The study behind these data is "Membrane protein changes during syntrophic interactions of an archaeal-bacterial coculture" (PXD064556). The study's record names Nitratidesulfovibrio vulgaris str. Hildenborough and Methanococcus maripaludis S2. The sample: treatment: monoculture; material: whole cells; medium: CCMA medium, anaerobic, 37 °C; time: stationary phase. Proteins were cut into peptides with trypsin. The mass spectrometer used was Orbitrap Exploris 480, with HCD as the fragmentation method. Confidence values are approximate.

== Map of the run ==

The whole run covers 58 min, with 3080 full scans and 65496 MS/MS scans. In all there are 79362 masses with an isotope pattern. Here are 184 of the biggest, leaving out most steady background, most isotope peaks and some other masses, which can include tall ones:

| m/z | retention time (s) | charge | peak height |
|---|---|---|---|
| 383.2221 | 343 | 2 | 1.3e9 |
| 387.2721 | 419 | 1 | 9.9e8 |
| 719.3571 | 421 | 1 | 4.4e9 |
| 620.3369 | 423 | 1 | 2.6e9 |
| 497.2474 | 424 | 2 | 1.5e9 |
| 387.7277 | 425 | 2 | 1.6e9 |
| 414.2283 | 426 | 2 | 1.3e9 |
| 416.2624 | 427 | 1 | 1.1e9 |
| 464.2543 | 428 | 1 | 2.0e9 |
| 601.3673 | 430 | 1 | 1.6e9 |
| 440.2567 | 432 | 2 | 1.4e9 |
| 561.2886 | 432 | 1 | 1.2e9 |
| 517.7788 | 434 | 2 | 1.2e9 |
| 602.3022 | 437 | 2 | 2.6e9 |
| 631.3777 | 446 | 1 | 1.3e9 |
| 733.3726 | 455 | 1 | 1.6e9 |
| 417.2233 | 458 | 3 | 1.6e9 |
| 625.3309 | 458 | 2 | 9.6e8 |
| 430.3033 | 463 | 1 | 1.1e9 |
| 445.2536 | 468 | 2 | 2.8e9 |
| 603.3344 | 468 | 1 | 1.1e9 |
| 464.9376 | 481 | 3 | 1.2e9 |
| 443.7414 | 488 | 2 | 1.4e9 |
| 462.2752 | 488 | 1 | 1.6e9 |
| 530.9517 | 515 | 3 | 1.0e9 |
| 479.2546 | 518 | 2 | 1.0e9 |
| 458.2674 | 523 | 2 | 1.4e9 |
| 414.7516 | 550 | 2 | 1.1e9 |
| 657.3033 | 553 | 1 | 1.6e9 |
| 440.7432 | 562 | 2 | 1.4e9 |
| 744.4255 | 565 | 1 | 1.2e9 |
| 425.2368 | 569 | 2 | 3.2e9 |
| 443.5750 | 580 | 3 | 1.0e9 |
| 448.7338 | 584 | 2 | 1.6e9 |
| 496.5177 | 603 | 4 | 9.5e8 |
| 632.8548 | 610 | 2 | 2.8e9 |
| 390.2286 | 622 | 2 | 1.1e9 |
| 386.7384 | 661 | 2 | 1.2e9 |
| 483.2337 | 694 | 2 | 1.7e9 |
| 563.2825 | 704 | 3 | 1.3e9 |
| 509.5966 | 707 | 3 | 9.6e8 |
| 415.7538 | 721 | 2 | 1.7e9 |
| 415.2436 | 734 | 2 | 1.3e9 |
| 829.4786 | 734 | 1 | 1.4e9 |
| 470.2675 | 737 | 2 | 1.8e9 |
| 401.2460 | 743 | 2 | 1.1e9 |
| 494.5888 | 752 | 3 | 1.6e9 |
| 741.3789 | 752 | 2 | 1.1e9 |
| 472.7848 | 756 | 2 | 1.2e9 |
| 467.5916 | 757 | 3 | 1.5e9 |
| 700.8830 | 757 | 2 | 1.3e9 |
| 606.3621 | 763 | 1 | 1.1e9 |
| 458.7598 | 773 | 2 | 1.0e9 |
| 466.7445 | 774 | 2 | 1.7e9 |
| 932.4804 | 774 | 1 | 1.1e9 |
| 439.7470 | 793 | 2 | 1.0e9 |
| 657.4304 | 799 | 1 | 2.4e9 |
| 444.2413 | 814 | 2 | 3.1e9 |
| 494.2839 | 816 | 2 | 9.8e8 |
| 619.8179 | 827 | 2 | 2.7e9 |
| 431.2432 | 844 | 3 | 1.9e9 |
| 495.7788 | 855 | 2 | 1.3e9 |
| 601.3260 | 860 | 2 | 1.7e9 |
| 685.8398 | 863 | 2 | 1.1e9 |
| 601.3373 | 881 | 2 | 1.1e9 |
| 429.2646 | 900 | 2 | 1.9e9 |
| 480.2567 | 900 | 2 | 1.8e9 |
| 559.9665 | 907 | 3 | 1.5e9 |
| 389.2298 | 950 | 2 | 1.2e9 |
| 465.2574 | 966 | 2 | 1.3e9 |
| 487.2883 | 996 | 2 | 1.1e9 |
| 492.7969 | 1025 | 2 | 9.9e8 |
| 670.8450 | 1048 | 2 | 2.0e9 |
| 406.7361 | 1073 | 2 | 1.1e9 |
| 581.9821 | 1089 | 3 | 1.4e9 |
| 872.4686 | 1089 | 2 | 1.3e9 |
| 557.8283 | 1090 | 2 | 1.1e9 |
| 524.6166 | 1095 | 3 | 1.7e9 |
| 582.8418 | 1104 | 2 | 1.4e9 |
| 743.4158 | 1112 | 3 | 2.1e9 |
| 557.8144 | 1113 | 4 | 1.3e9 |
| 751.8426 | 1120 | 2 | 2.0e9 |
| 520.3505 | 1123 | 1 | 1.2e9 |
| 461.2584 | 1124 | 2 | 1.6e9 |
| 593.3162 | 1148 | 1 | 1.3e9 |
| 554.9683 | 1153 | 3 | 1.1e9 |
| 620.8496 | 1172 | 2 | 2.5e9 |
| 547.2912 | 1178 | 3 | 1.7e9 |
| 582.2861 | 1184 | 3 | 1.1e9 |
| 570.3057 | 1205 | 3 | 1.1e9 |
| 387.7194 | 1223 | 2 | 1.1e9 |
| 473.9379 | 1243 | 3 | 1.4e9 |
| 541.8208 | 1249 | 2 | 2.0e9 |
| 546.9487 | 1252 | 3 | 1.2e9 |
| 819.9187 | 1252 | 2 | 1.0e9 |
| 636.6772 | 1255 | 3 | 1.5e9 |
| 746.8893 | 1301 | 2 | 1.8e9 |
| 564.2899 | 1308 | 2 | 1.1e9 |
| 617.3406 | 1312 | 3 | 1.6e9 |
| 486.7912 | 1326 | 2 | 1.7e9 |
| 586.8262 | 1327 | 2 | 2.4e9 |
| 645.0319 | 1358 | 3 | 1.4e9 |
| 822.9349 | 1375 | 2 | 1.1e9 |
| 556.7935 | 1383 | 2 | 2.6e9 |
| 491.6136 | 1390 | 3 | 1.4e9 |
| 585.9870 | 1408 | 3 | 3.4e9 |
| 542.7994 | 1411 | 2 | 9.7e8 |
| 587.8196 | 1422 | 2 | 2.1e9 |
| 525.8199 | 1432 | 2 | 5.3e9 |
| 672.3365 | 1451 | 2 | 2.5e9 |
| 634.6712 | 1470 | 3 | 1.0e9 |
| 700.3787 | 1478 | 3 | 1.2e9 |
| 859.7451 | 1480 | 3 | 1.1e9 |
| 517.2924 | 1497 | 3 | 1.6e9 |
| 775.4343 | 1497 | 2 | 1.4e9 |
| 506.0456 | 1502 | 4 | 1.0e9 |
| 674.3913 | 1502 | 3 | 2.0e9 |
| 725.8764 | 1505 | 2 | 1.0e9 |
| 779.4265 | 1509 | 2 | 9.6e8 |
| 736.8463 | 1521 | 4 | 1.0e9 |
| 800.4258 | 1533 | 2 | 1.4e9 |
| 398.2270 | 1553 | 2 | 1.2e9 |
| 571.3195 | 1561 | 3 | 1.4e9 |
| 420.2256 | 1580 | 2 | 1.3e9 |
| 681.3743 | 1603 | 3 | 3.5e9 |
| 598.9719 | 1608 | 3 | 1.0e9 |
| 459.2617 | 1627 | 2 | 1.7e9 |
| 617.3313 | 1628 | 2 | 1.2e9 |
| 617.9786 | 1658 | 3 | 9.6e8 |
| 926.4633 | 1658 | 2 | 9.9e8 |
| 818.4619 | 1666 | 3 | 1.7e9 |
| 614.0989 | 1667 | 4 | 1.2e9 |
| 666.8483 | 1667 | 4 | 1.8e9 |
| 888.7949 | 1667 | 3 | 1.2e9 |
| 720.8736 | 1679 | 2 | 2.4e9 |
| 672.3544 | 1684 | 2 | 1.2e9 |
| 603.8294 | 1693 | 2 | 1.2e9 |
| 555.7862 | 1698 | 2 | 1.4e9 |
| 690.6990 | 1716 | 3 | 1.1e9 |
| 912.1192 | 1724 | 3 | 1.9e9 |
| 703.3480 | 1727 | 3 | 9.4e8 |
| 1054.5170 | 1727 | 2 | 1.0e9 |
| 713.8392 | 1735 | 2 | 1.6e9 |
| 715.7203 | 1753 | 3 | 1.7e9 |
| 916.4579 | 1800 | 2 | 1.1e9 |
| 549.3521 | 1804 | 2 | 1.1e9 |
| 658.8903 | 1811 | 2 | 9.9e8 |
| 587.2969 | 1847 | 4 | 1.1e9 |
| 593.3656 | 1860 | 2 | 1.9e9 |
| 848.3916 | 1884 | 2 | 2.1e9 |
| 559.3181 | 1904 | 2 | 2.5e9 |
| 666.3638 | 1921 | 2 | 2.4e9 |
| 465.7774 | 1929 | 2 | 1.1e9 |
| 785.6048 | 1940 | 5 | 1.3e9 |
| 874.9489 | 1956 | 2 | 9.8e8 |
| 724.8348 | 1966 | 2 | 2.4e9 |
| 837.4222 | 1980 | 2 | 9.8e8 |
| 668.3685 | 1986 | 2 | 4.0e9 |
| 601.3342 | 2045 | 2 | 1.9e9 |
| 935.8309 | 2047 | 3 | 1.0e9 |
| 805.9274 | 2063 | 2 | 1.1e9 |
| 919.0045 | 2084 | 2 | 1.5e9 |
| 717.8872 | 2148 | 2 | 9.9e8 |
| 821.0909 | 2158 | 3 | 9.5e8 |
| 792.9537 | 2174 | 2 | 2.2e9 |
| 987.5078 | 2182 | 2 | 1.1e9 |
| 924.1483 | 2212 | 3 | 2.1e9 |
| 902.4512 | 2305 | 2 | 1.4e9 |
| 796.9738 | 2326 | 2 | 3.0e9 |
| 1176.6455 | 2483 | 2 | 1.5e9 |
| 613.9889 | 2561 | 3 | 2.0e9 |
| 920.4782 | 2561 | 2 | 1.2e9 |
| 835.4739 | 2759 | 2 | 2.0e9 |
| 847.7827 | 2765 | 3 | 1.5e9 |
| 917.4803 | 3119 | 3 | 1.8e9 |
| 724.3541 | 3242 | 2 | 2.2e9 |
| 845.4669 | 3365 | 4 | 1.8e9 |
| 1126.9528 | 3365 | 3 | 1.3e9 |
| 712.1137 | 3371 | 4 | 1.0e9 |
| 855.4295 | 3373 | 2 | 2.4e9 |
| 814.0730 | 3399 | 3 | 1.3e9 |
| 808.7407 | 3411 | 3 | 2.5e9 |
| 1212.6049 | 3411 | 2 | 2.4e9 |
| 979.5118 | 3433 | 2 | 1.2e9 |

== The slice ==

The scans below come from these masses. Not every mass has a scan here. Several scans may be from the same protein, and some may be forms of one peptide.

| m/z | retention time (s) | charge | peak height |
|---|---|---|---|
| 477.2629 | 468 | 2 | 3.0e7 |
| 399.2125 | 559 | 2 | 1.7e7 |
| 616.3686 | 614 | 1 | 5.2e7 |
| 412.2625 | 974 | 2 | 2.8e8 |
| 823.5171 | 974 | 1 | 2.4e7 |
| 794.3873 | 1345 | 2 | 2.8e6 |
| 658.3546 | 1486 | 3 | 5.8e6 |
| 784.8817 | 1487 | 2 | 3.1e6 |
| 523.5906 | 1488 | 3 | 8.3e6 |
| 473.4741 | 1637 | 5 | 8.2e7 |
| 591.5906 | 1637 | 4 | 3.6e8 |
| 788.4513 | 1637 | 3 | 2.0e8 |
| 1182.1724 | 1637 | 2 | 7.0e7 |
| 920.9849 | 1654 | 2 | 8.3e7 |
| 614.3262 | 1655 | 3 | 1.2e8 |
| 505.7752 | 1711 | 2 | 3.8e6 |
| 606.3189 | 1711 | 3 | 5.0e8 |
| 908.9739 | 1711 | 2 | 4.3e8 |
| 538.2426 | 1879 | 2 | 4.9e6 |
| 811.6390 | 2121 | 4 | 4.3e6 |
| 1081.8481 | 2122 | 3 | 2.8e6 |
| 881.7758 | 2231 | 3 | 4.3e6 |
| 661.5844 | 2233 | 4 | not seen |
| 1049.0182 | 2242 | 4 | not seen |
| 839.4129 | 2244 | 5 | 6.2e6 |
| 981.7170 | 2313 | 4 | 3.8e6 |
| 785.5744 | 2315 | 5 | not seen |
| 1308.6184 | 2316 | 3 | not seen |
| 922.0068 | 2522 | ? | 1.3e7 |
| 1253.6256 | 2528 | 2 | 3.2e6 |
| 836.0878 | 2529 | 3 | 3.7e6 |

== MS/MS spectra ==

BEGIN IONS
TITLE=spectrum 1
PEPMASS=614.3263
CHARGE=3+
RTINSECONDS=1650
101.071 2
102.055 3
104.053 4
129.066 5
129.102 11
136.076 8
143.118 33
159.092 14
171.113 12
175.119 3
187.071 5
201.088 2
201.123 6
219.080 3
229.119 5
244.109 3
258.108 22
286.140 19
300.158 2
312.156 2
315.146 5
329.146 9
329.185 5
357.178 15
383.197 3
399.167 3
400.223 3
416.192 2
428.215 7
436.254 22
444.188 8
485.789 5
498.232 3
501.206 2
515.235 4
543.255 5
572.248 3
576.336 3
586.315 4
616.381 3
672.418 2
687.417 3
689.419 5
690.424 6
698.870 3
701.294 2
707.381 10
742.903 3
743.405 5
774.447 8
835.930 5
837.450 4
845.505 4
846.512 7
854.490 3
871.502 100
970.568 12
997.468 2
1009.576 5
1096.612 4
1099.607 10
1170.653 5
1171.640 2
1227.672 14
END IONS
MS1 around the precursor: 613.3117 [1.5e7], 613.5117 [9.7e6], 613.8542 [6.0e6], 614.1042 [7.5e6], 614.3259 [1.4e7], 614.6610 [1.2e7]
Candidate sequences:
* AVDAAWGAEVPSAAEKLR | high, 99%
Annotated peaks:
175.119,y1
616.381,y5
687.417,y6
774.447,y7
871.502,y8
436.254,y8++
970.568,y9
485.789,y9++
1099.607,y10
1170.653,y11
1227.672,y12
707.381,y13++
742.903,y14++
835.930,y16++
171.113,b2
286.140,b3
357.178,b4
428.215,b5
698.870,y13-NH3++
143.118,a2
329.185,a4
400.223,a5
101.071,int. GA-CO
129.066,int. GA
187.071,int. DA
201.088,int. AE
201.123,int. EV-CO
229.119,int. EV
244.109,int. WG
258.108,int. DAA
300.158,int. AEV
315.146,int. AWG
444.188,int. DAAW
102.055,imm E
159.092,imm W
743.405,y14++ M+1

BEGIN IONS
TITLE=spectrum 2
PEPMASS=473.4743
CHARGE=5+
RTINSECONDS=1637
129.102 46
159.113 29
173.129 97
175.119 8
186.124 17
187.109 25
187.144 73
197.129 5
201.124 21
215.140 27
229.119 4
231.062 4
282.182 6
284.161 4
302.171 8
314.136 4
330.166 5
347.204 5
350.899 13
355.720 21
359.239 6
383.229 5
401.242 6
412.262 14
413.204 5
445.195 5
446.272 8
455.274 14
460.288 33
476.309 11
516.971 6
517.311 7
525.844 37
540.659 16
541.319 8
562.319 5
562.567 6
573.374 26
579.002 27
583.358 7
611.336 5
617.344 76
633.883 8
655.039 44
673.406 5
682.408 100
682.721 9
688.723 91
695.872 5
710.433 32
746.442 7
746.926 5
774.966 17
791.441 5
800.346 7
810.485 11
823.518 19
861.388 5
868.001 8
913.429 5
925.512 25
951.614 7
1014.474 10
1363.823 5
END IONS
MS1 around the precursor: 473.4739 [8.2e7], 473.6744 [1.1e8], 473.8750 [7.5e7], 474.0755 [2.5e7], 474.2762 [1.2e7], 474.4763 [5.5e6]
Candidate sequences:
* VSITLDDAGKPTDVKLHITALR | high, 99%
Annotated peaks:
175.119,y1
359.239,y3
460.288,y4
573.374,y5
710.433,y6
355.720,y6++
823.518,y7
412.262,y7++
951.614,y8
476.309,y8++
525.844,y9++
350.899,y9+++
583.358,y10++
633.883,y11++
682.408,y12++
455.274,y12+++
774.966,y14++
810.485,y15++
540.659,y15+++
868.001,y16++
579.002,y16+++
925.512,y17++
617.344,y17+++
655.039,y18+++
688.723,y19+++
187.109,b2
401.242,b4
347.204,y6-NH3++
673.406,y12-H2O++
282.182,b3-H2O
383.229,b4-H2O
611.336,b6-H2O
159.113,a2
173.129,int. SI-CO
186.124,int. GK
187.144,int. IT-CO
197.129,int. IT-H2O
201.124,int. SI
215.140,int. IT
229.119,int. LD
231.062,int. DD
284.161,int. SIT-H2O
302.171,int. SIT
314.136,int. PTD
330.166,int. TLD
413.204,int. PTDV
445.195,int. TLDD

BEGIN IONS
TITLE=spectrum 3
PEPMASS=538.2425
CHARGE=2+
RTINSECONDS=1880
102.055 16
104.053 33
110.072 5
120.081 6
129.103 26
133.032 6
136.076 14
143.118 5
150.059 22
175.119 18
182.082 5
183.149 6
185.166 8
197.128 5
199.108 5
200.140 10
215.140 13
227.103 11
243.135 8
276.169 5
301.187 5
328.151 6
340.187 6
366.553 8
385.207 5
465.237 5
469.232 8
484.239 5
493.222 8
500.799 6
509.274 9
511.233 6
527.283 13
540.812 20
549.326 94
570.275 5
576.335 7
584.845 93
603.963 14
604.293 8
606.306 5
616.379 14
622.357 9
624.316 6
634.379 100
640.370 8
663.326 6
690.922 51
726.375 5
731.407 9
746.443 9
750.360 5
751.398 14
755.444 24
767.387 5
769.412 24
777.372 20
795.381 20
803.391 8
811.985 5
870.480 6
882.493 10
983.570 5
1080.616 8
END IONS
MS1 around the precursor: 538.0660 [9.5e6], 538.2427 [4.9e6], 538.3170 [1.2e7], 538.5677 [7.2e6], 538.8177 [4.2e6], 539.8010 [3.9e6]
Candidate sequences:
* ELMHLGNMM | fairly high, 85%
Annotated peaks:
150.059,y1
243.135,b2
511.233,b4
624.316,b5
795.381,b7
493.222,b4-H2O
606.306,b5-H2O
663.326,b6-H2O
777.372,b7-H2O
102.055,a1
215.140,a2
767.387,a7
104.053,imm M
110.072,imm H

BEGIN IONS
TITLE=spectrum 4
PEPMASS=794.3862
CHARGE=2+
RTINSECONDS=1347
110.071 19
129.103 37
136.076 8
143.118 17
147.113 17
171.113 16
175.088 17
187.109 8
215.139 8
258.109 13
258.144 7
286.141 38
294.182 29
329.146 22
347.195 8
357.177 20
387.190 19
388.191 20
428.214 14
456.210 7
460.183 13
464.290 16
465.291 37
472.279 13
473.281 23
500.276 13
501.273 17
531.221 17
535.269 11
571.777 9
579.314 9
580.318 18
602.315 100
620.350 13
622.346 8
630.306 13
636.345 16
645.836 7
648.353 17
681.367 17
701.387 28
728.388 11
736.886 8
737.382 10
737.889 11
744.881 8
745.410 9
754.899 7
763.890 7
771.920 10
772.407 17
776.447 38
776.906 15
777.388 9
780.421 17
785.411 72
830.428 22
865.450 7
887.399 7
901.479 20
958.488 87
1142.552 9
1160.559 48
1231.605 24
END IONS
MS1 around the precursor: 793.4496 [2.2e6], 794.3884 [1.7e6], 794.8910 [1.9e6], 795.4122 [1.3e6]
Against scan 1, this peptide measures about 253.20 Da lighter. Shared peaks include scan 1's b2, b3, b4 and b5.
Candidate sequences:
* AVDAAW[Oxidation]GAEVPSAAEK | fairly high, 90%
Annotated peaks:
147.113,y1
347.195,y3
602.315,y6
701.387,y7
830.428,y8
901.479,y9
958.488,y10
1160.559,y11
1231.605,y12
171.113,b2
286.141,b3
357.177,b4
428.214,b5
887.399,b9
129.103,y1-H2O
1142.552,y11-H2O
571.777,y11-H2O++
143.118,a2
258.144,a3
258.109,int. DAA
456.210,int. PSAAE
460.183,int. DAAW[Oxidation]

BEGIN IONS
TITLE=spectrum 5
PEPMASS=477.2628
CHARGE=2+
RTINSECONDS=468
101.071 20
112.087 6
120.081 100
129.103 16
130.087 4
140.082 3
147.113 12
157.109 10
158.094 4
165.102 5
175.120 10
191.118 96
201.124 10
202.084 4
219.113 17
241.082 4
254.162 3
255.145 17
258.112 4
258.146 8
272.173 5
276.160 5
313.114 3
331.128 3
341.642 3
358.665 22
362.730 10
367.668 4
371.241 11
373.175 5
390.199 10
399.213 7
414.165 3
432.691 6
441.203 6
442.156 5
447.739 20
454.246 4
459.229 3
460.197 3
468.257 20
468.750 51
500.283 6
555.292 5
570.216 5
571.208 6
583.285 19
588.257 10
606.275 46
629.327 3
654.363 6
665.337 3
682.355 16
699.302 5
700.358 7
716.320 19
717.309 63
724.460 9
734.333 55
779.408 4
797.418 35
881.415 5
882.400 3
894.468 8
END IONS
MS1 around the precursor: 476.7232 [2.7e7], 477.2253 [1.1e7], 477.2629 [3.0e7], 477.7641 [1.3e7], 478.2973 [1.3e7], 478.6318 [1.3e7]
Candidate sequences:
* RPAEEVPR | high, 99%
Annotated peaks:
175.120,y1
272.173,y2
371.241,y3
500.283,y4
629.327,y5
700.358,y6
797.418,y7
399.213,y7++
254.162,b2
454.246,b4
583.285,b5
682.355,b6
779.408,b7
157.109,y1-H2O
158.094,y1-NH3
255.145,y2-NH3
219.113,b4-NH3++
555.292,a5
654.363,a6
468.257,prec-H2O++
468.750,prec-NH3++
112.087,imm R-NH3

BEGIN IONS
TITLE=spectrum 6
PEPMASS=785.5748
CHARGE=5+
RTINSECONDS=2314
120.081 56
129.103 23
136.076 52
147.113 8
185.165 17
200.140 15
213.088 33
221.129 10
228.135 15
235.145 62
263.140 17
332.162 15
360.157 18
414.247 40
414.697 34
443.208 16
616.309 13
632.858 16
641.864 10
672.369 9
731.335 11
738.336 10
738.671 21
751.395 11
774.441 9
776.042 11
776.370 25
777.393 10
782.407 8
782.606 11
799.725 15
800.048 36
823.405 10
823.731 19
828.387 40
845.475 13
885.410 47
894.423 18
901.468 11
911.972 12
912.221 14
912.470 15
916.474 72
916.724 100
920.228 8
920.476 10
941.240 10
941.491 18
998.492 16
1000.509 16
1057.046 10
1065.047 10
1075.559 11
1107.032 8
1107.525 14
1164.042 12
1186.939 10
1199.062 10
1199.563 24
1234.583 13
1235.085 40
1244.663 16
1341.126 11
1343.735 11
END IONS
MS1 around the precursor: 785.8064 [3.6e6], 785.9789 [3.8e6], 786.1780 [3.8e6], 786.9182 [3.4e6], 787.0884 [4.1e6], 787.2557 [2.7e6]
Candidate sequences:
* ELMHLGNMMHSHALHFYYLAAPDFVLGPDSDPAAR | fairly high, 90%
Annotated peaks:
414.247,y4
616.309,y6
731.335,y7
828.387,y8
414.697,y8++
885.410,y9
443.208,y9++
998.492,y10
738.336,b18+++
1199.062,b20++
1234.583,b21++
360.157,int. PDF
120.081,imm F
136.076,imm Y
738.671,b18+++ M+1
1199.563,b20++ M+1

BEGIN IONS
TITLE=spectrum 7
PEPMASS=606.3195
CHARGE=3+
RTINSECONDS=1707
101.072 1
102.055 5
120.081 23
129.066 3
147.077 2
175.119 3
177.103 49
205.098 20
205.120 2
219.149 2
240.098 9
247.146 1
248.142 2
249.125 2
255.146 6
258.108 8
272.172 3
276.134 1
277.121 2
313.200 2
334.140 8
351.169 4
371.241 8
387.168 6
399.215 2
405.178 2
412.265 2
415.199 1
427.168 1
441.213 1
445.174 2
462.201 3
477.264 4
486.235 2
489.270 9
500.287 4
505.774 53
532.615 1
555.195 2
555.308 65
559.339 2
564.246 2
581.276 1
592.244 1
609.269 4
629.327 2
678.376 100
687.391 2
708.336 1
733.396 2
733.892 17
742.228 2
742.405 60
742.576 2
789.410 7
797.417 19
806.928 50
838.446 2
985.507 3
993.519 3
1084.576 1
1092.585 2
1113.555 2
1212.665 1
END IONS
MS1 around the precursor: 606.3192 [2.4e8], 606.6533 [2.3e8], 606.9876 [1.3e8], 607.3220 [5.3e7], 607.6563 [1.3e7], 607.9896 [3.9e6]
Against scan 5, the neutral mass is about 863.43 Da heavier. The peaks in common include that scan's y1, y2, y3, y4, y5, y7 and y7++.
Candidate sequences:
* GFEQFVVGRPAEEVPR | high, 99%
Annotated peaks:
175.119,y1
272.172,y2
371.241,y3
500.287,y4
629.327,y5
797.417,y7
399.215,y7++
477.264,y8++
505.774,y9++
555.308,y10++
678.376,y12++
742.405,y13++
806.928,y14++
205.098,b2
334.140,b3
462.201,b4
609.269,b5
708.336,b6
255.146,y2-NH3
993.519,y9-NH3
1092.585,y10-NH3
733.396,y13-H2O++
733.892,y13-NH3++
445.174,b4-NH3
592.244,b5-NH3
177.103,a2
581.276,a5
219.149,int. FV-CO
240.098,int. EQ-H2O
247.146,int. FV
248.142,int. QF-CO
249.125,int. FE-CO
258.108,int. EQ
276.134,int. QF
277.121,int. FE
313.200,int. VGR
387.168,int. FEQ-H2O
405.178,int. FEQ
412.265,int. VVGR
101.072,imm Q
102.055,imm E
120.081,imm F

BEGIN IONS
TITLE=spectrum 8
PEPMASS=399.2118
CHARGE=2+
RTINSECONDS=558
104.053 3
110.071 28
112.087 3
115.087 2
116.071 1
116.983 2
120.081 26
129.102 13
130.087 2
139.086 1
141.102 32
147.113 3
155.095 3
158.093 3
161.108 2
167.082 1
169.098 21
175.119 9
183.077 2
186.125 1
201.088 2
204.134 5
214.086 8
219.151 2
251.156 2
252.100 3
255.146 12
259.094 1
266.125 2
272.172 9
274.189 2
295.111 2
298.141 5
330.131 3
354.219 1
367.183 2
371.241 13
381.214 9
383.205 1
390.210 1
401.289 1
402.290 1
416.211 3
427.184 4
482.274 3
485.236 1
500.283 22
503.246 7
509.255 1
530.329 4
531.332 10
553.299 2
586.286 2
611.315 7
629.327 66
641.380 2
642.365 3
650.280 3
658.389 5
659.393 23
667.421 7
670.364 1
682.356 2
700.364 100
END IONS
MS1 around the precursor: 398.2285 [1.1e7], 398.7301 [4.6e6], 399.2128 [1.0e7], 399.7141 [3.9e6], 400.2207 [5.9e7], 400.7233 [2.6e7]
Against scan 5, the neutral mass is about 156.10 Da lighter. The peaks in common include scan 5's y1, y2, y3, y4, y5 and y6. Shifted by that mass: that scan's b4 to 298.141 (b3 here), b5 to 427.184 (b4 here).
Candidate sequences:
* PAEEVPR | high, 99%
Annotated peaks:
175.119,y1
272.172,y2
371.241,y3
500.283,y4
629.327,y5
700.364,y6
169.098,b2
298.141,b3
427.184,b4
158.093,y1-NH3
255.146,y2-NH3
482.274,y4-H2O
611.315,y5-H2O
682.356,y6-H2O
141.102,a2
390.210,prec-H2O++
183.077,int. AE-H2O
201.088,int. AE
259.094,int. EE
330.131,int. AEE
112.087,imm R-NH3

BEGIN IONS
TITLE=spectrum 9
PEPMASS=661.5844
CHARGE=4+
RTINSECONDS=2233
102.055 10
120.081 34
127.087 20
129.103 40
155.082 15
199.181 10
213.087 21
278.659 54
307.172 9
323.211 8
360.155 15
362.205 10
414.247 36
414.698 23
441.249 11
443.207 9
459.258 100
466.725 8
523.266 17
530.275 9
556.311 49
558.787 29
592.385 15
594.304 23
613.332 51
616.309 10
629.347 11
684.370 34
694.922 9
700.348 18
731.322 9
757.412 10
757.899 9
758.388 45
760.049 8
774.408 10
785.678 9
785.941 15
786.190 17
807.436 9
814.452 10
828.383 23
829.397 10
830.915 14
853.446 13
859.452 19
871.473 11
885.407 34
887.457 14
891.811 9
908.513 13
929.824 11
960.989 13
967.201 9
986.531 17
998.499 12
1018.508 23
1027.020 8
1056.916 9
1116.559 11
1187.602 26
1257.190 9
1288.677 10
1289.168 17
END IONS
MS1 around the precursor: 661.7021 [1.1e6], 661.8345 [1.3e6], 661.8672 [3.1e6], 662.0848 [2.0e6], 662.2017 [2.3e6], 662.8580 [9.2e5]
Against scan 6, this peptide measures about 1280.53 Da lighter. Recurring here: that scan's y4, y6, y7, y8, y8++, y9, y9++ and y10. Moved by the same mass, divided by the ion's charge: that scan's b20++ to 558.787 (b9++ here), b21++ to 594.304 (b10++ here).
Candidate sequences:
* HALHFYYLAAPDFVLGPDSDPAAR | fairly high, 90%
Annotated peaks:
414.247,y4
616.309,y6
731.322,y7
828.383,y8
414.698,y8++
885.407,y9
443.207,y9++
998.499,y10
466.725,b7++
523.266,b8++
1116.559,b9
558.787,b9++
1187.602,b10
594.304,b10++
700.348,b12++
360.155,int. PDF
120.081,imm F

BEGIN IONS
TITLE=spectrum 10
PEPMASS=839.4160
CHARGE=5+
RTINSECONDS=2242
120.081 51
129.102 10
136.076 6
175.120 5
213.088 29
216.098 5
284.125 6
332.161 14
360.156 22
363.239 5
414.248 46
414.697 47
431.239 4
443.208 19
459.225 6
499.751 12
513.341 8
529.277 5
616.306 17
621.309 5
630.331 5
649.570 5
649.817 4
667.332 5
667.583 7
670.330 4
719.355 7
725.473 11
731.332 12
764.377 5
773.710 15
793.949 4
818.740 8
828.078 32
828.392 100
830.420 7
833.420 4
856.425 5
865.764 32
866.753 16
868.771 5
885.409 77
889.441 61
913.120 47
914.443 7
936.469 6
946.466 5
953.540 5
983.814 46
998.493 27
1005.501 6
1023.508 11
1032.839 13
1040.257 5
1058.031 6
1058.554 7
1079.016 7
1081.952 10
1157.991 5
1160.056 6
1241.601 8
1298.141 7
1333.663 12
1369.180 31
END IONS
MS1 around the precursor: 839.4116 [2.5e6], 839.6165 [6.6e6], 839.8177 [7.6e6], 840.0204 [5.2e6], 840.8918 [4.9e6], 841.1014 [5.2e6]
Relative to scan 6, the neutral mass is about 269.21 Da heavier. Shared peaks include scan 6's y4, y6, y7, y8, y8++, y9, y9++ and y10. Moved by the same mass, divided by the ion's charge: scan 6's b18+++ to 828.078 (b20+++ here), b20++ to 1333.663 (b22++ here), b21++ to 1369.180 (b23++ here).
Candidate sequences:
* LRELMHLGNMMHSHALHFYYLAAPDFVLGPDSDPAAR | high, 99%
Annotated peaks:
175.120,y1
414.248,y4
529.277,y5
616.306,y6
731.332,y7
828.392,y8
414.697,y8++
885.409,y9
443.208,y9++
998.493,y10
499.751,y10++
764.377,y15++
936.469,b16++
670.330,b17+++
719.355,b18+++
1160.056,b19++
773.710,b19+++
1241.601,b20++
828.078,b20+++
1298.141,b21++
865.764,b21+++
1333.663,b22++
889.441,b22+++
1369.180,b23++
913.120,b23+++
983.814,b25+++
1032.839,b26+++
213.088,int. PD
284.125,int. APD
360.156,int. PDF
459.225,int. PDFV
120.081,imm F
136.076,imm Y

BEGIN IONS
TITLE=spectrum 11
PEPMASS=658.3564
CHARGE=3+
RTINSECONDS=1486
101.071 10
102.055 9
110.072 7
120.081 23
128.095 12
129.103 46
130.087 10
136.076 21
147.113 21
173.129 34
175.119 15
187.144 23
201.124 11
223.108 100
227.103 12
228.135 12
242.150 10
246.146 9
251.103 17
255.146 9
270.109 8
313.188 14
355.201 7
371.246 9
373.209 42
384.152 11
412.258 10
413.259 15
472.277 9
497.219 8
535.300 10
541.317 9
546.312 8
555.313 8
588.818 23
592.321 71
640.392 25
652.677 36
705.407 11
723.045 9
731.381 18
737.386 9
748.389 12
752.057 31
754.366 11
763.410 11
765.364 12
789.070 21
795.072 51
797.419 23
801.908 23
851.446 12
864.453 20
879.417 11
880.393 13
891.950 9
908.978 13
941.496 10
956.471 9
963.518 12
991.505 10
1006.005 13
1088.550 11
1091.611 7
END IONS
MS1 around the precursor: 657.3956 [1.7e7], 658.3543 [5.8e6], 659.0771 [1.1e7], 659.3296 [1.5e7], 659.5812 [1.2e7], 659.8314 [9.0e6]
Compared with scan 7, this peptide measures about 156.11 Da heavier. Shared peaks include that scan's y1, y3, y7 and y10++. Shifted by that mass: scan 7's b5 to 765.364 (b6 here), b6 to 864.453 (b7 here).
Candidate sequences:
* RGFEQFVVGRPAEEVPR | high, 99%
Annotated peaks:
175.119,y1
371.246,y3
797.419,y7
555.313,y10++
908.978,y16++
765.364,b6
864.453,b7
963.518,b8
588.818,b10++
737.386,b13++
801.908,b14++
851.446,b15++
255.146,y2-NH3
1091.611,y10-H2O
546.312,y10-H2O++
652.677,prec-NH3+++
101.071,imm Q
102.055,imm E
120.081,imm F

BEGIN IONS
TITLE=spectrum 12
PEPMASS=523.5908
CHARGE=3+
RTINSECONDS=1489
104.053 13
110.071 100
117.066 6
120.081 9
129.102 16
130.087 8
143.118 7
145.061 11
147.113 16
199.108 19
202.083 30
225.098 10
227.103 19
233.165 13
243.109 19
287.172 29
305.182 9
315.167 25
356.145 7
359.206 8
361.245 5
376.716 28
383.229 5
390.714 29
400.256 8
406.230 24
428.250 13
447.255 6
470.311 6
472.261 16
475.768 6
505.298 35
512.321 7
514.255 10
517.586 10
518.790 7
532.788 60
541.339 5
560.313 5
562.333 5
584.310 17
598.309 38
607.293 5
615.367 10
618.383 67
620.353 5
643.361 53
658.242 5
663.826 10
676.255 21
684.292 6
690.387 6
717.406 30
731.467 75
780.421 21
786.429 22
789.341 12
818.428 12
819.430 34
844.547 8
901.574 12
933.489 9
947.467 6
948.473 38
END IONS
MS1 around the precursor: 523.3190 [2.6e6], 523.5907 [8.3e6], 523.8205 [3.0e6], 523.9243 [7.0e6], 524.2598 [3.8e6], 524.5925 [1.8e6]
Candidate sequences:
* LRELMHLGNMMHS | high, 99%
Annotated peaks:
243.109,y2
676.255,y6
789.341,y7
512.321,b4
643.361,b5
780.421,b6
390.714,b6++
447.255,b7++
475.768,b8++
532.788,b9++
598.309,b10++
663.826,b11++
225.098,y2-H2O
658.242,y6-H2O
615.367,a5
517.586,prec-H2O+++
104.053,imm M
110.071,imm H

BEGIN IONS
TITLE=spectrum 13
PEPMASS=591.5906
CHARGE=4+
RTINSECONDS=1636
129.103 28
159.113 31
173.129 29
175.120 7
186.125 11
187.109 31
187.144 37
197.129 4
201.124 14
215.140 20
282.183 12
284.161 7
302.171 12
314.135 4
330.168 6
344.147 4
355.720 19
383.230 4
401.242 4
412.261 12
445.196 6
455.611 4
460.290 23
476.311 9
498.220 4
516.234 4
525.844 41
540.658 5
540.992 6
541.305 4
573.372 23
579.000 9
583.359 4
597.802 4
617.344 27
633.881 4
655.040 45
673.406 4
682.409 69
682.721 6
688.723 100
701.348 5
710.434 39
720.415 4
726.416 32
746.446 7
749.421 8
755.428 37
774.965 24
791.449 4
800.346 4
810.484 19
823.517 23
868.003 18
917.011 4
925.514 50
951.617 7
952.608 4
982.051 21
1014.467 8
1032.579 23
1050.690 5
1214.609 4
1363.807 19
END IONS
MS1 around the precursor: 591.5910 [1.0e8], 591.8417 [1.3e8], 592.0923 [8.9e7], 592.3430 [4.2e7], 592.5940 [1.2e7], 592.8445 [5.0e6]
Same neutral mass as scan 2, in a different charge state and at about the same time. The peaks in common include scan 2's y15++, y15+++, y16++, y16+++, y17++, y17+++, y18+++ and y19+++.
Candidate sequences:
* VSITLDDAGKPTDVKLHITALR | high, 99%
Annotated peaks:
175.120,y1
460.290,y4
573.372,y5
710.434,y6
355.720,y6++
823.517,y7
412.261,y7++
951.617,y8
476.311,y8++
1050.690,y9
525.844,y9++
583.359,y10++
633.881,y11++
1363.807,y12
682.409,y12++
774.965,y14++
810.484,y15++
540.658,y15+++
868.003,y16++
579.000,y16+++
925.514,y17++
617.344,y17+++
982.051,y18++
655.040,y18+++
1032.579,y19++
688.723,y19+++
726.416,y20+++
755.428,y21+++
187.109,b2
401.242,b4
673.406,y12-H2O++
917.011,y17-NH3++
282.183,b3-H2O
383.230,b4-H2O
159.113,a2
173.129,int. SI-CO
186.125,int. GK
187.144,int. IT-CO
197.129,int. IT-H2O
201.124,int. SI
215.140,int. IT
284.161,int. SIT-H2O
302.171,int. SIT
314.135,int. PTD
330.168,int. TLD
344.147,int. LDD
445.196,int. TLDD
540.992,y15+++ M+1

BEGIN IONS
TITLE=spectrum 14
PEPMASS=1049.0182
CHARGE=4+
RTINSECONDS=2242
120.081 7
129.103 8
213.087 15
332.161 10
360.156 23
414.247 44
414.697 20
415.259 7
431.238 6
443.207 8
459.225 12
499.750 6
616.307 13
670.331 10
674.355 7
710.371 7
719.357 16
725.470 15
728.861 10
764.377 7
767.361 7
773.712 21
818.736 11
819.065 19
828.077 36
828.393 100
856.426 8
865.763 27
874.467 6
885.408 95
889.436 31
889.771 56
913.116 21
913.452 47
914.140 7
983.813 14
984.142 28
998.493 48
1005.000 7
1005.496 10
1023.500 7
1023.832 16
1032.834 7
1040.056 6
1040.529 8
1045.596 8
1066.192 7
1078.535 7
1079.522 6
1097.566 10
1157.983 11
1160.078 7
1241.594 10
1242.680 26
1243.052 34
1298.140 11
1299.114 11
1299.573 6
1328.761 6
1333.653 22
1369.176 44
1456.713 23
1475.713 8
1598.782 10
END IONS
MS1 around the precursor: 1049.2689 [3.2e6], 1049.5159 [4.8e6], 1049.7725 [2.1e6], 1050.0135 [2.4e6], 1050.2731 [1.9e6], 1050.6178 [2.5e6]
Same neutral mass as scan 10, at another charge and at about the same time. Shared peaks include that scan's y6, y8, y8++, y9, y9++, y10, y10++ and y15++.
Candidate sequences:
* LRELMHLGNMMHSHALHFYYLAAPDFVLGPDSDPAAR | fairly high, 90%
Annotated peaks:
414.247,y4
616.307,y6
828.393,y8
414.697,y8++
885.408,y9
443.207,y9++
998.493,y10
499.750,y10++
1097.566,y11
1456.713,y14
728.861,y14++
764.377,y15++
1598.782,y16
1005.000,b17++
670.331,b17+++
1078.535,b18++
719.357,b18+++
1160.078,b19++
773.712,b19+++
1241.594,b20++
828.077,b20+++
1298.140,b21++
865.763,b21+++
1333.653,b22++
889.436,b22+++
1369.176,b23++
913.116,b23+++
983.813,b25+++
1032.834,b26+++
767.361,b13-NH3++
213.087,int. PD
360.156,int. PDF
459.225,int. PDFV
120.081,imm F
889.771,b22+++ M+1
913.452,b23+++ M+1
984.142,b25+++ M+1
1005.496,b17++ M+1

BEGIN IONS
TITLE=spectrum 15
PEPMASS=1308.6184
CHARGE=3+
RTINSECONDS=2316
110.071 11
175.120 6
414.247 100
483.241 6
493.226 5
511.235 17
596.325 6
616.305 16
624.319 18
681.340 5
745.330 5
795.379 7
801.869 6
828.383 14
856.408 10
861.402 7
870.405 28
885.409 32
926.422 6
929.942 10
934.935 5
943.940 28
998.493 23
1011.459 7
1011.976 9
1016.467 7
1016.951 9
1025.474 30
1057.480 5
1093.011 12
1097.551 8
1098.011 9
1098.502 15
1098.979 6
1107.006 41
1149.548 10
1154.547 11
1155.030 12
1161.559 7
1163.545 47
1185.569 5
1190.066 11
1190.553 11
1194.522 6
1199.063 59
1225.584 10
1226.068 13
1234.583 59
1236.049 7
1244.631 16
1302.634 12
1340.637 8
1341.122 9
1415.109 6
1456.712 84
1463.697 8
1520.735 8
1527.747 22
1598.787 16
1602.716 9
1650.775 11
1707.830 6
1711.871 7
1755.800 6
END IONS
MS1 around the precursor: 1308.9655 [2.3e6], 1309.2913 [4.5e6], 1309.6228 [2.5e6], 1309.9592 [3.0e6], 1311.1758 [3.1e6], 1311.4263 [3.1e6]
The same neutral mass as scan 6, at another charge and at about the same time. Recurring here: that scan's b20++, b21++, y4, y6, y8, y9 and y10.
Candidate sequences:
* ELMHLGNMMHSHALHFYYLAAPDFVLGPDSDPAAR | high, 98%
Annotated peaks:
175.120,y1
414.247,y4
616.305,y6
828.383,y8
885.409,y9
998.493,y10
1097.551,y11
1244.631,y12
1456.712,y14
1527.747,y15
1598.787,y16
1711.871,y17
1161.559,y21++
1650.775,y30++
511.235,b4
624.319,b5
681.340,b6
795.379,b7
926.422,b8
1057.480,b9
1194.522,b10
745.330,b13++
1602.716,b14
801.869,b14++
870.405,b15++
943.940,b16++
1025.474,b17++
1107.006,b18++
1163.545,b19++
1199.063,b20++
1234.583,b21++
1340.637,b23++
1463.697,b25++
1755.800,b31++
493.226,b4-H2O
861.402,b15-H2O++
934.935,b16-H2O++
1016.467,b17-H2O++
1016.951,b17-NH3++
1098.011,b18-H2O++
1098.502,b18-NH3++
1154.547,b19-H2O++
1155.030,b19-NH3++
1190.066,b20-H2O++
1190.553,b20-NH3++
1225.584,b21-H2O++
1226.068,b21-NH3++
483.241,a4
596.325,a5
1302.634,prec-H2O+++
110.071,imm H

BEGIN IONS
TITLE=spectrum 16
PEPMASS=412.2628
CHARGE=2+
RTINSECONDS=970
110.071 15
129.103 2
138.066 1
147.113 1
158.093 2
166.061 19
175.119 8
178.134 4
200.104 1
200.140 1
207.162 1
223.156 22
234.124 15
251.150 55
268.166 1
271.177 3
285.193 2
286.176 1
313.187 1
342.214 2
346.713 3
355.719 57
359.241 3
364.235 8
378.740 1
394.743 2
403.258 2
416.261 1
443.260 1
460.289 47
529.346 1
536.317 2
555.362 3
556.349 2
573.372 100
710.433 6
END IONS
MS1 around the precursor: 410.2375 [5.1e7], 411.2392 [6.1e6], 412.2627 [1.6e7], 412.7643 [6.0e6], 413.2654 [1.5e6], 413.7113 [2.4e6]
Relative to scan 13, the neutral mass is about 1539.82 Da lighter. Recurring here: that scan's y1, y4, y5, y6 and y6++.
Candidate sequences:
* LHITALR | fairly high, 95%
Annotated peaks:
175.119,y1
359.241,y3
460.289,y4
573.372,y5
710.433,y6
355.719,y6++
251.150,b2
364.235,b3
536.317,b5
158.093,y1-NH3
271.177,y2-NH3
342.214,y3-NH3
443.260,y4-NH3
555.362,y5-H2O
556.349,y5-NH3
346.713,y6-H2O++
223.156,a2
403.258,prec-H2O++
268.166,int. ITA-H2O
286.176,int. ITA
110.071,imm H

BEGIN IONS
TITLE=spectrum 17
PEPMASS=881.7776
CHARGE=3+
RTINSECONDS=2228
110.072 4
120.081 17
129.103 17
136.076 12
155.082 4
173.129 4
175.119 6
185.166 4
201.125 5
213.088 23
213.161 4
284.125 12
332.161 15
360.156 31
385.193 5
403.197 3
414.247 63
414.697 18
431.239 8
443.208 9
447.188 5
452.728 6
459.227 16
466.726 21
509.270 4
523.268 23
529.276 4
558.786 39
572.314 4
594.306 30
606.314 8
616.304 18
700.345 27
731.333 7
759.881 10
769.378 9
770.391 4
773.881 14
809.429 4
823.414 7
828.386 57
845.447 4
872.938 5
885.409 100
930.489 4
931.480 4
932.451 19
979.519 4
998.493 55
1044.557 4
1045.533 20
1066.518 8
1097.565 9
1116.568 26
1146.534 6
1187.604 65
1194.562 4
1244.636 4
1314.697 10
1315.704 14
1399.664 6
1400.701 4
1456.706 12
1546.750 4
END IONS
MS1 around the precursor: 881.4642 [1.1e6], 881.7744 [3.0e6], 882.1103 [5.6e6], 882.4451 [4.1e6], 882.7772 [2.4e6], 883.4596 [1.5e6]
Same neutral mass as scan 9, in a different charge state and at about the same time. The peaks in common include that scan's y4, y6, y7, y8, y8++, y9, y9++ and y10.
Candidate sequences:
* HALHFYYLAAPDFVLGPDSDPAAR | high, 99%
Annotated peaks:
175.119,y1
414.247,y4
529.276,y5
616.304,y6
731.333,y7
828.386,y8
414.697,y8++
885.409,y9
443.208,y9++
998.493,y10
1097.565,y11
1244.636,y12
1456.706,y14
606.314,b5
769.378,b6
385.193,b6++
932.451,b7
466.726,b7++
1045.533,b8
523.268,b8++
1116.568,b9
558.786,b9++
1187.604,b10
594.306,b10++
700.345,b12++
1546.750,b13
773.881,b13++
823.414,b14++
155.082,int. GP
185.166,int. VL-CO
213.088,int. PD
213.161,int. VL
284.125,int. APD
360.156,int. PDF
459.227,int. PDFV
572.314,int. PDFVL
110.072,imm H
120.081,imm F
136.076,imm Y

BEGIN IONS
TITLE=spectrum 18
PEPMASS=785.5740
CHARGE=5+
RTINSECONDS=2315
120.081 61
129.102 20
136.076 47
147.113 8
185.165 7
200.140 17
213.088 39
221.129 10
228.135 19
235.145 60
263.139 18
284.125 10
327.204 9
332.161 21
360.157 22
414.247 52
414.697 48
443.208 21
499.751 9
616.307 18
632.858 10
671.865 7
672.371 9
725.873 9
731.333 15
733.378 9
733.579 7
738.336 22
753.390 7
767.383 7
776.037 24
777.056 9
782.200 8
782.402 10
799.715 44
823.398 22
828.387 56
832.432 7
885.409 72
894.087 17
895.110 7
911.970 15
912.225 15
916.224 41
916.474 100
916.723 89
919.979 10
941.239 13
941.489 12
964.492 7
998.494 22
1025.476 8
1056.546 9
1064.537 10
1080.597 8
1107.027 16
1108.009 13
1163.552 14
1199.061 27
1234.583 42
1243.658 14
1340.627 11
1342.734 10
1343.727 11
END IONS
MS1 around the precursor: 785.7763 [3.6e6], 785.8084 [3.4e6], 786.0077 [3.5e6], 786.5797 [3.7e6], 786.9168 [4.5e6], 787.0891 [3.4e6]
Same neutral mass as scan 15, at another charge and at about the same time. Shared peaks include scan 15's b20++, b21++, b23++, y4, y6, y8, y9 and y10.
Candidate sequences:
* ELMHLGNMMHSHALHFYYLAAPDFVLGPDSDPAAR | fairly high, 90%
Annotated peaks:
414.247,y4
616.307,y6
731.333,y7
828.387,y8
414.697,y8++
885.409,y9
443.208,y9++
998.494,y10
499.751,y10++
1025.476,b17++
738.336,b18+++
1163.552,b19++
776.037,b19+++
1199.061,b20++
799.715,b20+++
1234.583,b21++
823.398,b21+++
1340.627,b23++
894.087,b23+++
213.088,int. PD
284.125,int. APD
360.157,int. PDF
120.081,imm F
136.076,imm Y

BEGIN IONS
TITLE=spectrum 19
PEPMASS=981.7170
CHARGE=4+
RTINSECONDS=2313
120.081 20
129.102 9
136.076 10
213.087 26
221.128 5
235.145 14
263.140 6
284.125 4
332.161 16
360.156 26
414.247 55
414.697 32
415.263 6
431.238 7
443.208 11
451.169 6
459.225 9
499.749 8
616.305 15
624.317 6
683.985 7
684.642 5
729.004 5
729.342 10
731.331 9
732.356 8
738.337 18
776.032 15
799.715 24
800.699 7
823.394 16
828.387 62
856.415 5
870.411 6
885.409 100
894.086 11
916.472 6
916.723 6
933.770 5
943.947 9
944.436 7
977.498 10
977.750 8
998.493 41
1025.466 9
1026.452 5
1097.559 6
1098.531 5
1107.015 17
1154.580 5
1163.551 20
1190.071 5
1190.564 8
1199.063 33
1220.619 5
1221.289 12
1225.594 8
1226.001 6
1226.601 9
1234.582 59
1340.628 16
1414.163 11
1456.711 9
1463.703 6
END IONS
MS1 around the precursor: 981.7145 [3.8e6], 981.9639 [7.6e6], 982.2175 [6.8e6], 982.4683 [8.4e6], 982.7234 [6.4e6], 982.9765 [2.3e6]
The same neutral mass as scan 6, at another charge and at about the same time. Shared peaks include that scan's y4, y6, y7, y8, y8++, y9, y9++ and y10.
Candidate sequences:
* ELMHLGNMMHSHALHFYYLAAPDFVLGPDSDPAAR | fairly high, 90%
Annotated peaks:
414.247,y4
616.305,y6
731.331,y7
828.387,y8
414.697,y8++
885.409,y9
443.208,y9++
998.493,y10
499.749,y10++
1097.559,y11
1456.711,y14
624.317,b5
870.411,b15++
943.947,b16++
1025.466,b17++
683.985,b17+++
1107.015,b18++
738.337,b18+++
1163.551,b19++
776.032,b19+++
1199.063,b20++
799.715,b20+++
1234.582,b21++
823.394,b21+++
1340.628,b23++
894.086,b23+++
1414.163,b24++
1463.703,b25++
1226.601,y12-H2O
1190.071,b20-H2O++
1190.564,b20-NH3++
1225.594,b21-H2O++
213.087,int. PD
284.125,int. APD
360.156,int. PDF
459.225,int. PDFV
120.081,imm F
136.076,imm Y

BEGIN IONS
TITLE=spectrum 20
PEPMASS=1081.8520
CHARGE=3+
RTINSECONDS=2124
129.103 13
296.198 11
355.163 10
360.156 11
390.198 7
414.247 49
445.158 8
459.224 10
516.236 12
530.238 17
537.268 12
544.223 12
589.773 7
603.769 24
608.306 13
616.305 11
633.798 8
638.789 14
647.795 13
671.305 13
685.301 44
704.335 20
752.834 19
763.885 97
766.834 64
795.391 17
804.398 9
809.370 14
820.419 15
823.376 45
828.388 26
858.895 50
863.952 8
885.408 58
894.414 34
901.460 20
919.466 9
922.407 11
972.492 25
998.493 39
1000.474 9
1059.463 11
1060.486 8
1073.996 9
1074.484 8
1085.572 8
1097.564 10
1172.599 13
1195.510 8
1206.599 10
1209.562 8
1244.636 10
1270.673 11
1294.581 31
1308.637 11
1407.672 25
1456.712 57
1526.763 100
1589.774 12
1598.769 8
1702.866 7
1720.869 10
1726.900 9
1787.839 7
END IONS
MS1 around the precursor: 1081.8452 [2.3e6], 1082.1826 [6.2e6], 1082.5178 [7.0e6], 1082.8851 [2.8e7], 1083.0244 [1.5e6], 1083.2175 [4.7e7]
Against scan 17, the neutral mass is about 600.22 Da heavier. The peaks in common include scan 17's y4, y6, y8, y9, y10, y11, y12 and y14. Shifted by that mass, divided by the ion's charge: that scan's b6++ to 685.301 (b11++ here), b7++ to 766.834 (b12++ here), b8++ to 823.376 (b13++ here), b9++ to 858.895 (b14++ here), b10++ to 894.414 (b15++ here).
Candidate sequences:
* NMMHSHALHFYYLAAPDFVLGPDSDPAAR | high, 99%
Annotated peaks:
414.247,y4
616.305,y6
828.388,y8
885.408,y9
998.493,y10
1097.564,y11
1244.636,y12
1456.712,y14
922.407,b8
1059.463,b9
530.238,b9++
603.769,b10++
685.301,b11++
766.834,b12++
823.376,b13++
858.895,b14++
894.414,b15++
1073.996,b18++
355.163,int. AAPD
360.156,int. PDF
459.224,int. PDFV

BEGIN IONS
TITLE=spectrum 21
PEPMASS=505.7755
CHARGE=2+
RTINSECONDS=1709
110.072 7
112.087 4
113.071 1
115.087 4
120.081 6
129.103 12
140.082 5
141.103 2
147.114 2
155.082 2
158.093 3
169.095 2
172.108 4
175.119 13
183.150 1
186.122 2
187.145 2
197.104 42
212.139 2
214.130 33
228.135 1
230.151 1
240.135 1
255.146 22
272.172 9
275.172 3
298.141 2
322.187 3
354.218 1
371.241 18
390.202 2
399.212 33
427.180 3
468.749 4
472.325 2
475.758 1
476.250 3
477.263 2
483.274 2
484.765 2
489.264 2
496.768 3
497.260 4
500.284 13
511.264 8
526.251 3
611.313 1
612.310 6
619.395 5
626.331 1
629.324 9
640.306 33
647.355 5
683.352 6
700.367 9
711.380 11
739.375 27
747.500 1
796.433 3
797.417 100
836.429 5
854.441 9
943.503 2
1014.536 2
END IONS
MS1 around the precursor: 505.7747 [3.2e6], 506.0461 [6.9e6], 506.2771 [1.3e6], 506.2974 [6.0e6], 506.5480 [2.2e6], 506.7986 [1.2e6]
Compared with scan 5, this peptide measures about 57.03 Da heavier. Shared peaks include scan 5's y1, y2, y3, y4, y5, y6, y7 and y7++. Shifted by that mass: that scan's b4 to 511.264 (b5 here), b5 to 640.306 (b6 here), b6 to 739.375 (b7 here), b7 to 836.429 (b8 here).
Candidate sequences:
* GRPAEEVPR | high, 99%
Annotated peaks:
175.119,y1
272.172,y2
371.241,y3
500.284,y4
629.324,y5
700.367,y6
797.417,y7
399.212,y7++
477.263,y8++
214.130,b2
511.264,b5
640.306,b6
739.375,b7
836.429,b8
158.093,y1-NH3
255.146,y2-NH3
354.218,y3-NH3
611.313,y5-H2O
468.749,y8-NH3++
197.104,b2-NH3
612.310,a6
711.380,a7
496.768,prec-H2O++
497.260,prec-NH3++
298.141,int. PAE
427.180,int. PAEE
526.251,int. PAEEV
112.087,imm R-NH3

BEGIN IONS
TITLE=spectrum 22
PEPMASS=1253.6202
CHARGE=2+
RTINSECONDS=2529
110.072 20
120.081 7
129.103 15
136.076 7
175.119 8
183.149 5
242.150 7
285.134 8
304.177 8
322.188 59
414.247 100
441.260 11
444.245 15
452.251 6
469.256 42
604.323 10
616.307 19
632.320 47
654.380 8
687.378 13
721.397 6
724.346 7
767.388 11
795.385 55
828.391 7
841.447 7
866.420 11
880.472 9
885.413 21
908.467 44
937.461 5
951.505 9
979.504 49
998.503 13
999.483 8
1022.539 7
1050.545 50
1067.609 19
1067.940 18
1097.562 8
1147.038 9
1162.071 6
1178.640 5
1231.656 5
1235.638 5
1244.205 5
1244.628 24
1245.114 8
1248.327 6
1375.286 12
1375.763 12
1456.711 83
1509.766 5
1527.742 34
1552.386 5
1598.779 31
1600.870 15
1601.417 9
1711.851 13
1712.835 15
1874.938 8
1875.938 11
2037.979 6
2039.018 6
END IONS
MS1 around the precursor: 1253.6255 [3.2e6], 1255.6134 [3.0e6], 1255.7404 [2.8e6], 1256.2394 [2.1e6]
Against scan 9, the neutral mass is about 137.08 Da lighter. Recurring here: scan 9's y4, y6, y8, y9 and y10.
Candidate sequences:
* ALHFYYLAAPDFVLGPDSDPAAR | high, 99%
Annotated peaks:
175.119,y1
414.247,y4
616.307,y6
828.391,y8
885.413,y9
998.503,y10
1097.562,y11
1244.628,y12
1456.711,y14
1527.742,y15
1598.779,y16
1874.938,y18
2037.979,y19
322.188,b3
469.256,b4
632.320,b5
795.385,b6
908.467,b7
979.504,b8
1050.545,b9
304.177,b3-H2O
441.260,a4
604.323,a5
767.388,a6
880.472,a7
951.505,a8
1245.114,prec-NH3++
285.134,int. HF
110.072,imm H
120.081,imm F
136.076,imm Y
1875.938,y18 M+1

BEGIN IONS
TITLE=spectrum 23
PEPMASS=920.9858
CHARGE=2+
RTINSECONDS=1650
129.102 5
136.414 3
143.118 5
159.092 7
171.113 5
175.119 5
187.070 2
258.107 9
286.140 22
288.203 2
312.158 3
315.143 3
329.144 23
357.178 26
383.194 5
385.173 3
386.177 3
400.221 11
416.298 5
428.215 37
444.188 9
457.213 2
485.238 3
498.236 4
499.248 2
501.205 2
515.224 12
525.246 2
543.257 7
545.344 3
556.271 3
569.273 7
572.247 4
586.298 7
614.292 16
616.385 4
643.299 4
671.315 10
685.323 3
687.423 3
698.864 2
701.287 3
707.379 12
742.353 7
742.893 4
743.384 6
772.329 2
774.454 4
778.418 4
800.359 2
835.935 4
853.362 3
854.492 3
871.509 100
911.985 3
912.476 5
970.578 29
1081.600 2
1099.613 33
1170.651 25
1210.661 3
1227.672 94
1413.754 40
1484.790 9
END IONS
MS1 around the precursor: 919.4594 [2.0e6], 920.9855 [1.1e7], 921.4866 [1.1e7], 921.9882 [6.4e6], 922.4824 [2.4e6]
The same neutral mass as scan 1, at another charge and at about the same time. Shared peaks include that scan's y8, y9, y10, y11, y12, y13++, y14++ and y16++.
Candidate sequences:
* AVDAAWGAEVPSAAEKLR | high, 99%
Annotated peaks:
175.119,y1
288.203,y2
416.298,y3
545.344,y4
616.385,y5
687.423,y6
774.454,y7
871.509,y8
970.578,y9
1099.613,y10
1170.651,y11
1227.672,y12
1413.754,y13
707.379,y13++
1484.790,y14
742.893,y14++
778.418,y15++
835.935,y16++
171.113,b2
286.140,b3
357.178,b4
428.215,b5
614.292,b6
671.315,b7
742.353,b8
1081.600,y10-H2O
698.864,y13-NH3++
143.118,a2
400.221,a5
586.298,a6
911.985,prec-H2O++
912.476,prec-NH3++
187.070,int. DA
258.107,int. DAA
315.143,int. AWG
444.188,int. DAAW
159.092,imm W

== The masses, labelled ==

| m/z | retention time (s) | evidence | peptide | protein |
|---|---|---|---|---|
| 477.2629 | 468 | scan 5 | RPAEEVPR | vhuA |
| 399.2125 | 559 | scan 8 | PAEEVPR | vhuA |
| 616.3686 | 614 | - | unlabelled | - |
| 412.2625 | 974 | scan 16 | LHITALR | vhuA |
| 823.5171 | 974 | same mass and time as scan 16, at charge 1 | LHITALR | vhuA |
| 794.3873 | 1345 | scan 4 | AVDAAW[Oxidation]GAEVPSAAEK | vhuA |
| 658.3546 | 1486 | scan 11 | RGFEQFVVGRPAEEVPR | vhuA |
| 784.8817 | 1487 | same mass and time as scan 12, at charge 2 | LRELMHLGNMMHS | vhuA |
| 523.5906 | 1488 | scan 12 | LRELMHLGNMMHS | vhuA |
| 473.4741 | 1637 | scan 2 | VSITLDDAGKPTDVKLHITALR | vhuA |
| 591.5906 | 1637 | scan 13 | VSITLDDAGKPTDVKLHITALR | vhuA |
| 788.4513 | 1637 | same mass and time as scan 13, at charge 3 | VSITLDDAGKPTDVKLHITALR | vhuA |
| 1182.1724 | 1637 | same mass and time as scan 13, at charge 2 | VSITLDDAGKPTDVKLHITALR | vhuA |
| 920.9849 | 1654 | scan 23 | AVDAAWGAEVPSAAEKLR | vhuA |
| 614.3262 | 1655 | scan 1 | AVDAAWGAEVPSAAEKLR | vhuA |
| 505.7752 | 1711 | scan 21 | GRPAEEVPR | vhuA |
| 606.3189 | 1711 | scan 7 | GFEQFVVGRPAEEVPR | vhuA |
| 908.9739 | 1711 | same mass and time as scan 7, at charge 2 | GFEQFVVGRPAEEVPR | vhuA |
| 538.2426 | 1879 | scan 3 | ELMHLGNMM | vhuA |
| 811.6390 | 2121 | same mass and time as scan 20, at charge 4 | NMMHSHALHFYYLAAPDFVLGPDSDPAAR | vhuA |
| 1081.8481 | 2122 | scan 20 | NMMHSHALHFYYLAAPDFVLGPDSDPAAR | vhuA |
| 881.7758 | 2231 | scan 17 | HALHFYYLAAPDFVLGPDSDPAAR | vhuA |
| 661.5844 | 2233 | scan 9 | HALHFYYLAAPDFVLGPDSDPAAR | vhuA |
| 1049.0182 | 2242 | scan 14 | LRELMHLGNMMHSHALHFYYLAAPDFVLGPDSDPAAR | vhuA |
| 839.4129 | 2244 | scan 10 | LRELMHLGNMMHSHALHFYYLAAPDFVLGPDSDPAAR | vhuA |
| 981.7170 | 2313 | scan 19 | ELMHLGNMMHSHALHFYYLAAPDFVLGPDSDPAAR | vhuA |
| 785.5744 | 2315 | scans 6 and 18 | ELMHLGNMMHSHALHFYYLAAPDFVLGPDSDPAAR | vhuA |
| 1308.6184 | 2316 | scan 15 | ELMHLGNMMHSHALHFYYLAAPDFVLGPDSDPAAR | vhuA |
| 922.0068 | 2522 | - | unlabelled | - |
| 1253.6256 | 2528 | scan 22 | ALHFYYLAAPDFVLGPDSDPAAR | vhuA |
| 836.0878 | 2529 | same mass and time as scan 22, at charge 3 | ALHFYYLAAPDFVLGPDSDPAAR | vhuA |

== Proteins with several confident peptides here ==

- Scans 1, 2, 3, 4, 5, 6, 7, 8, 9, 10, 11, 12, 13, 14, 15, 16, 17, 18, 19, 20, 21, 22 and 23: 16 peptides of F420-non-reducing hydrogenase subunit alpha (vhuA, Q6LWL5). These scans cover residues 18-55 and 75-127 of its 418 residues.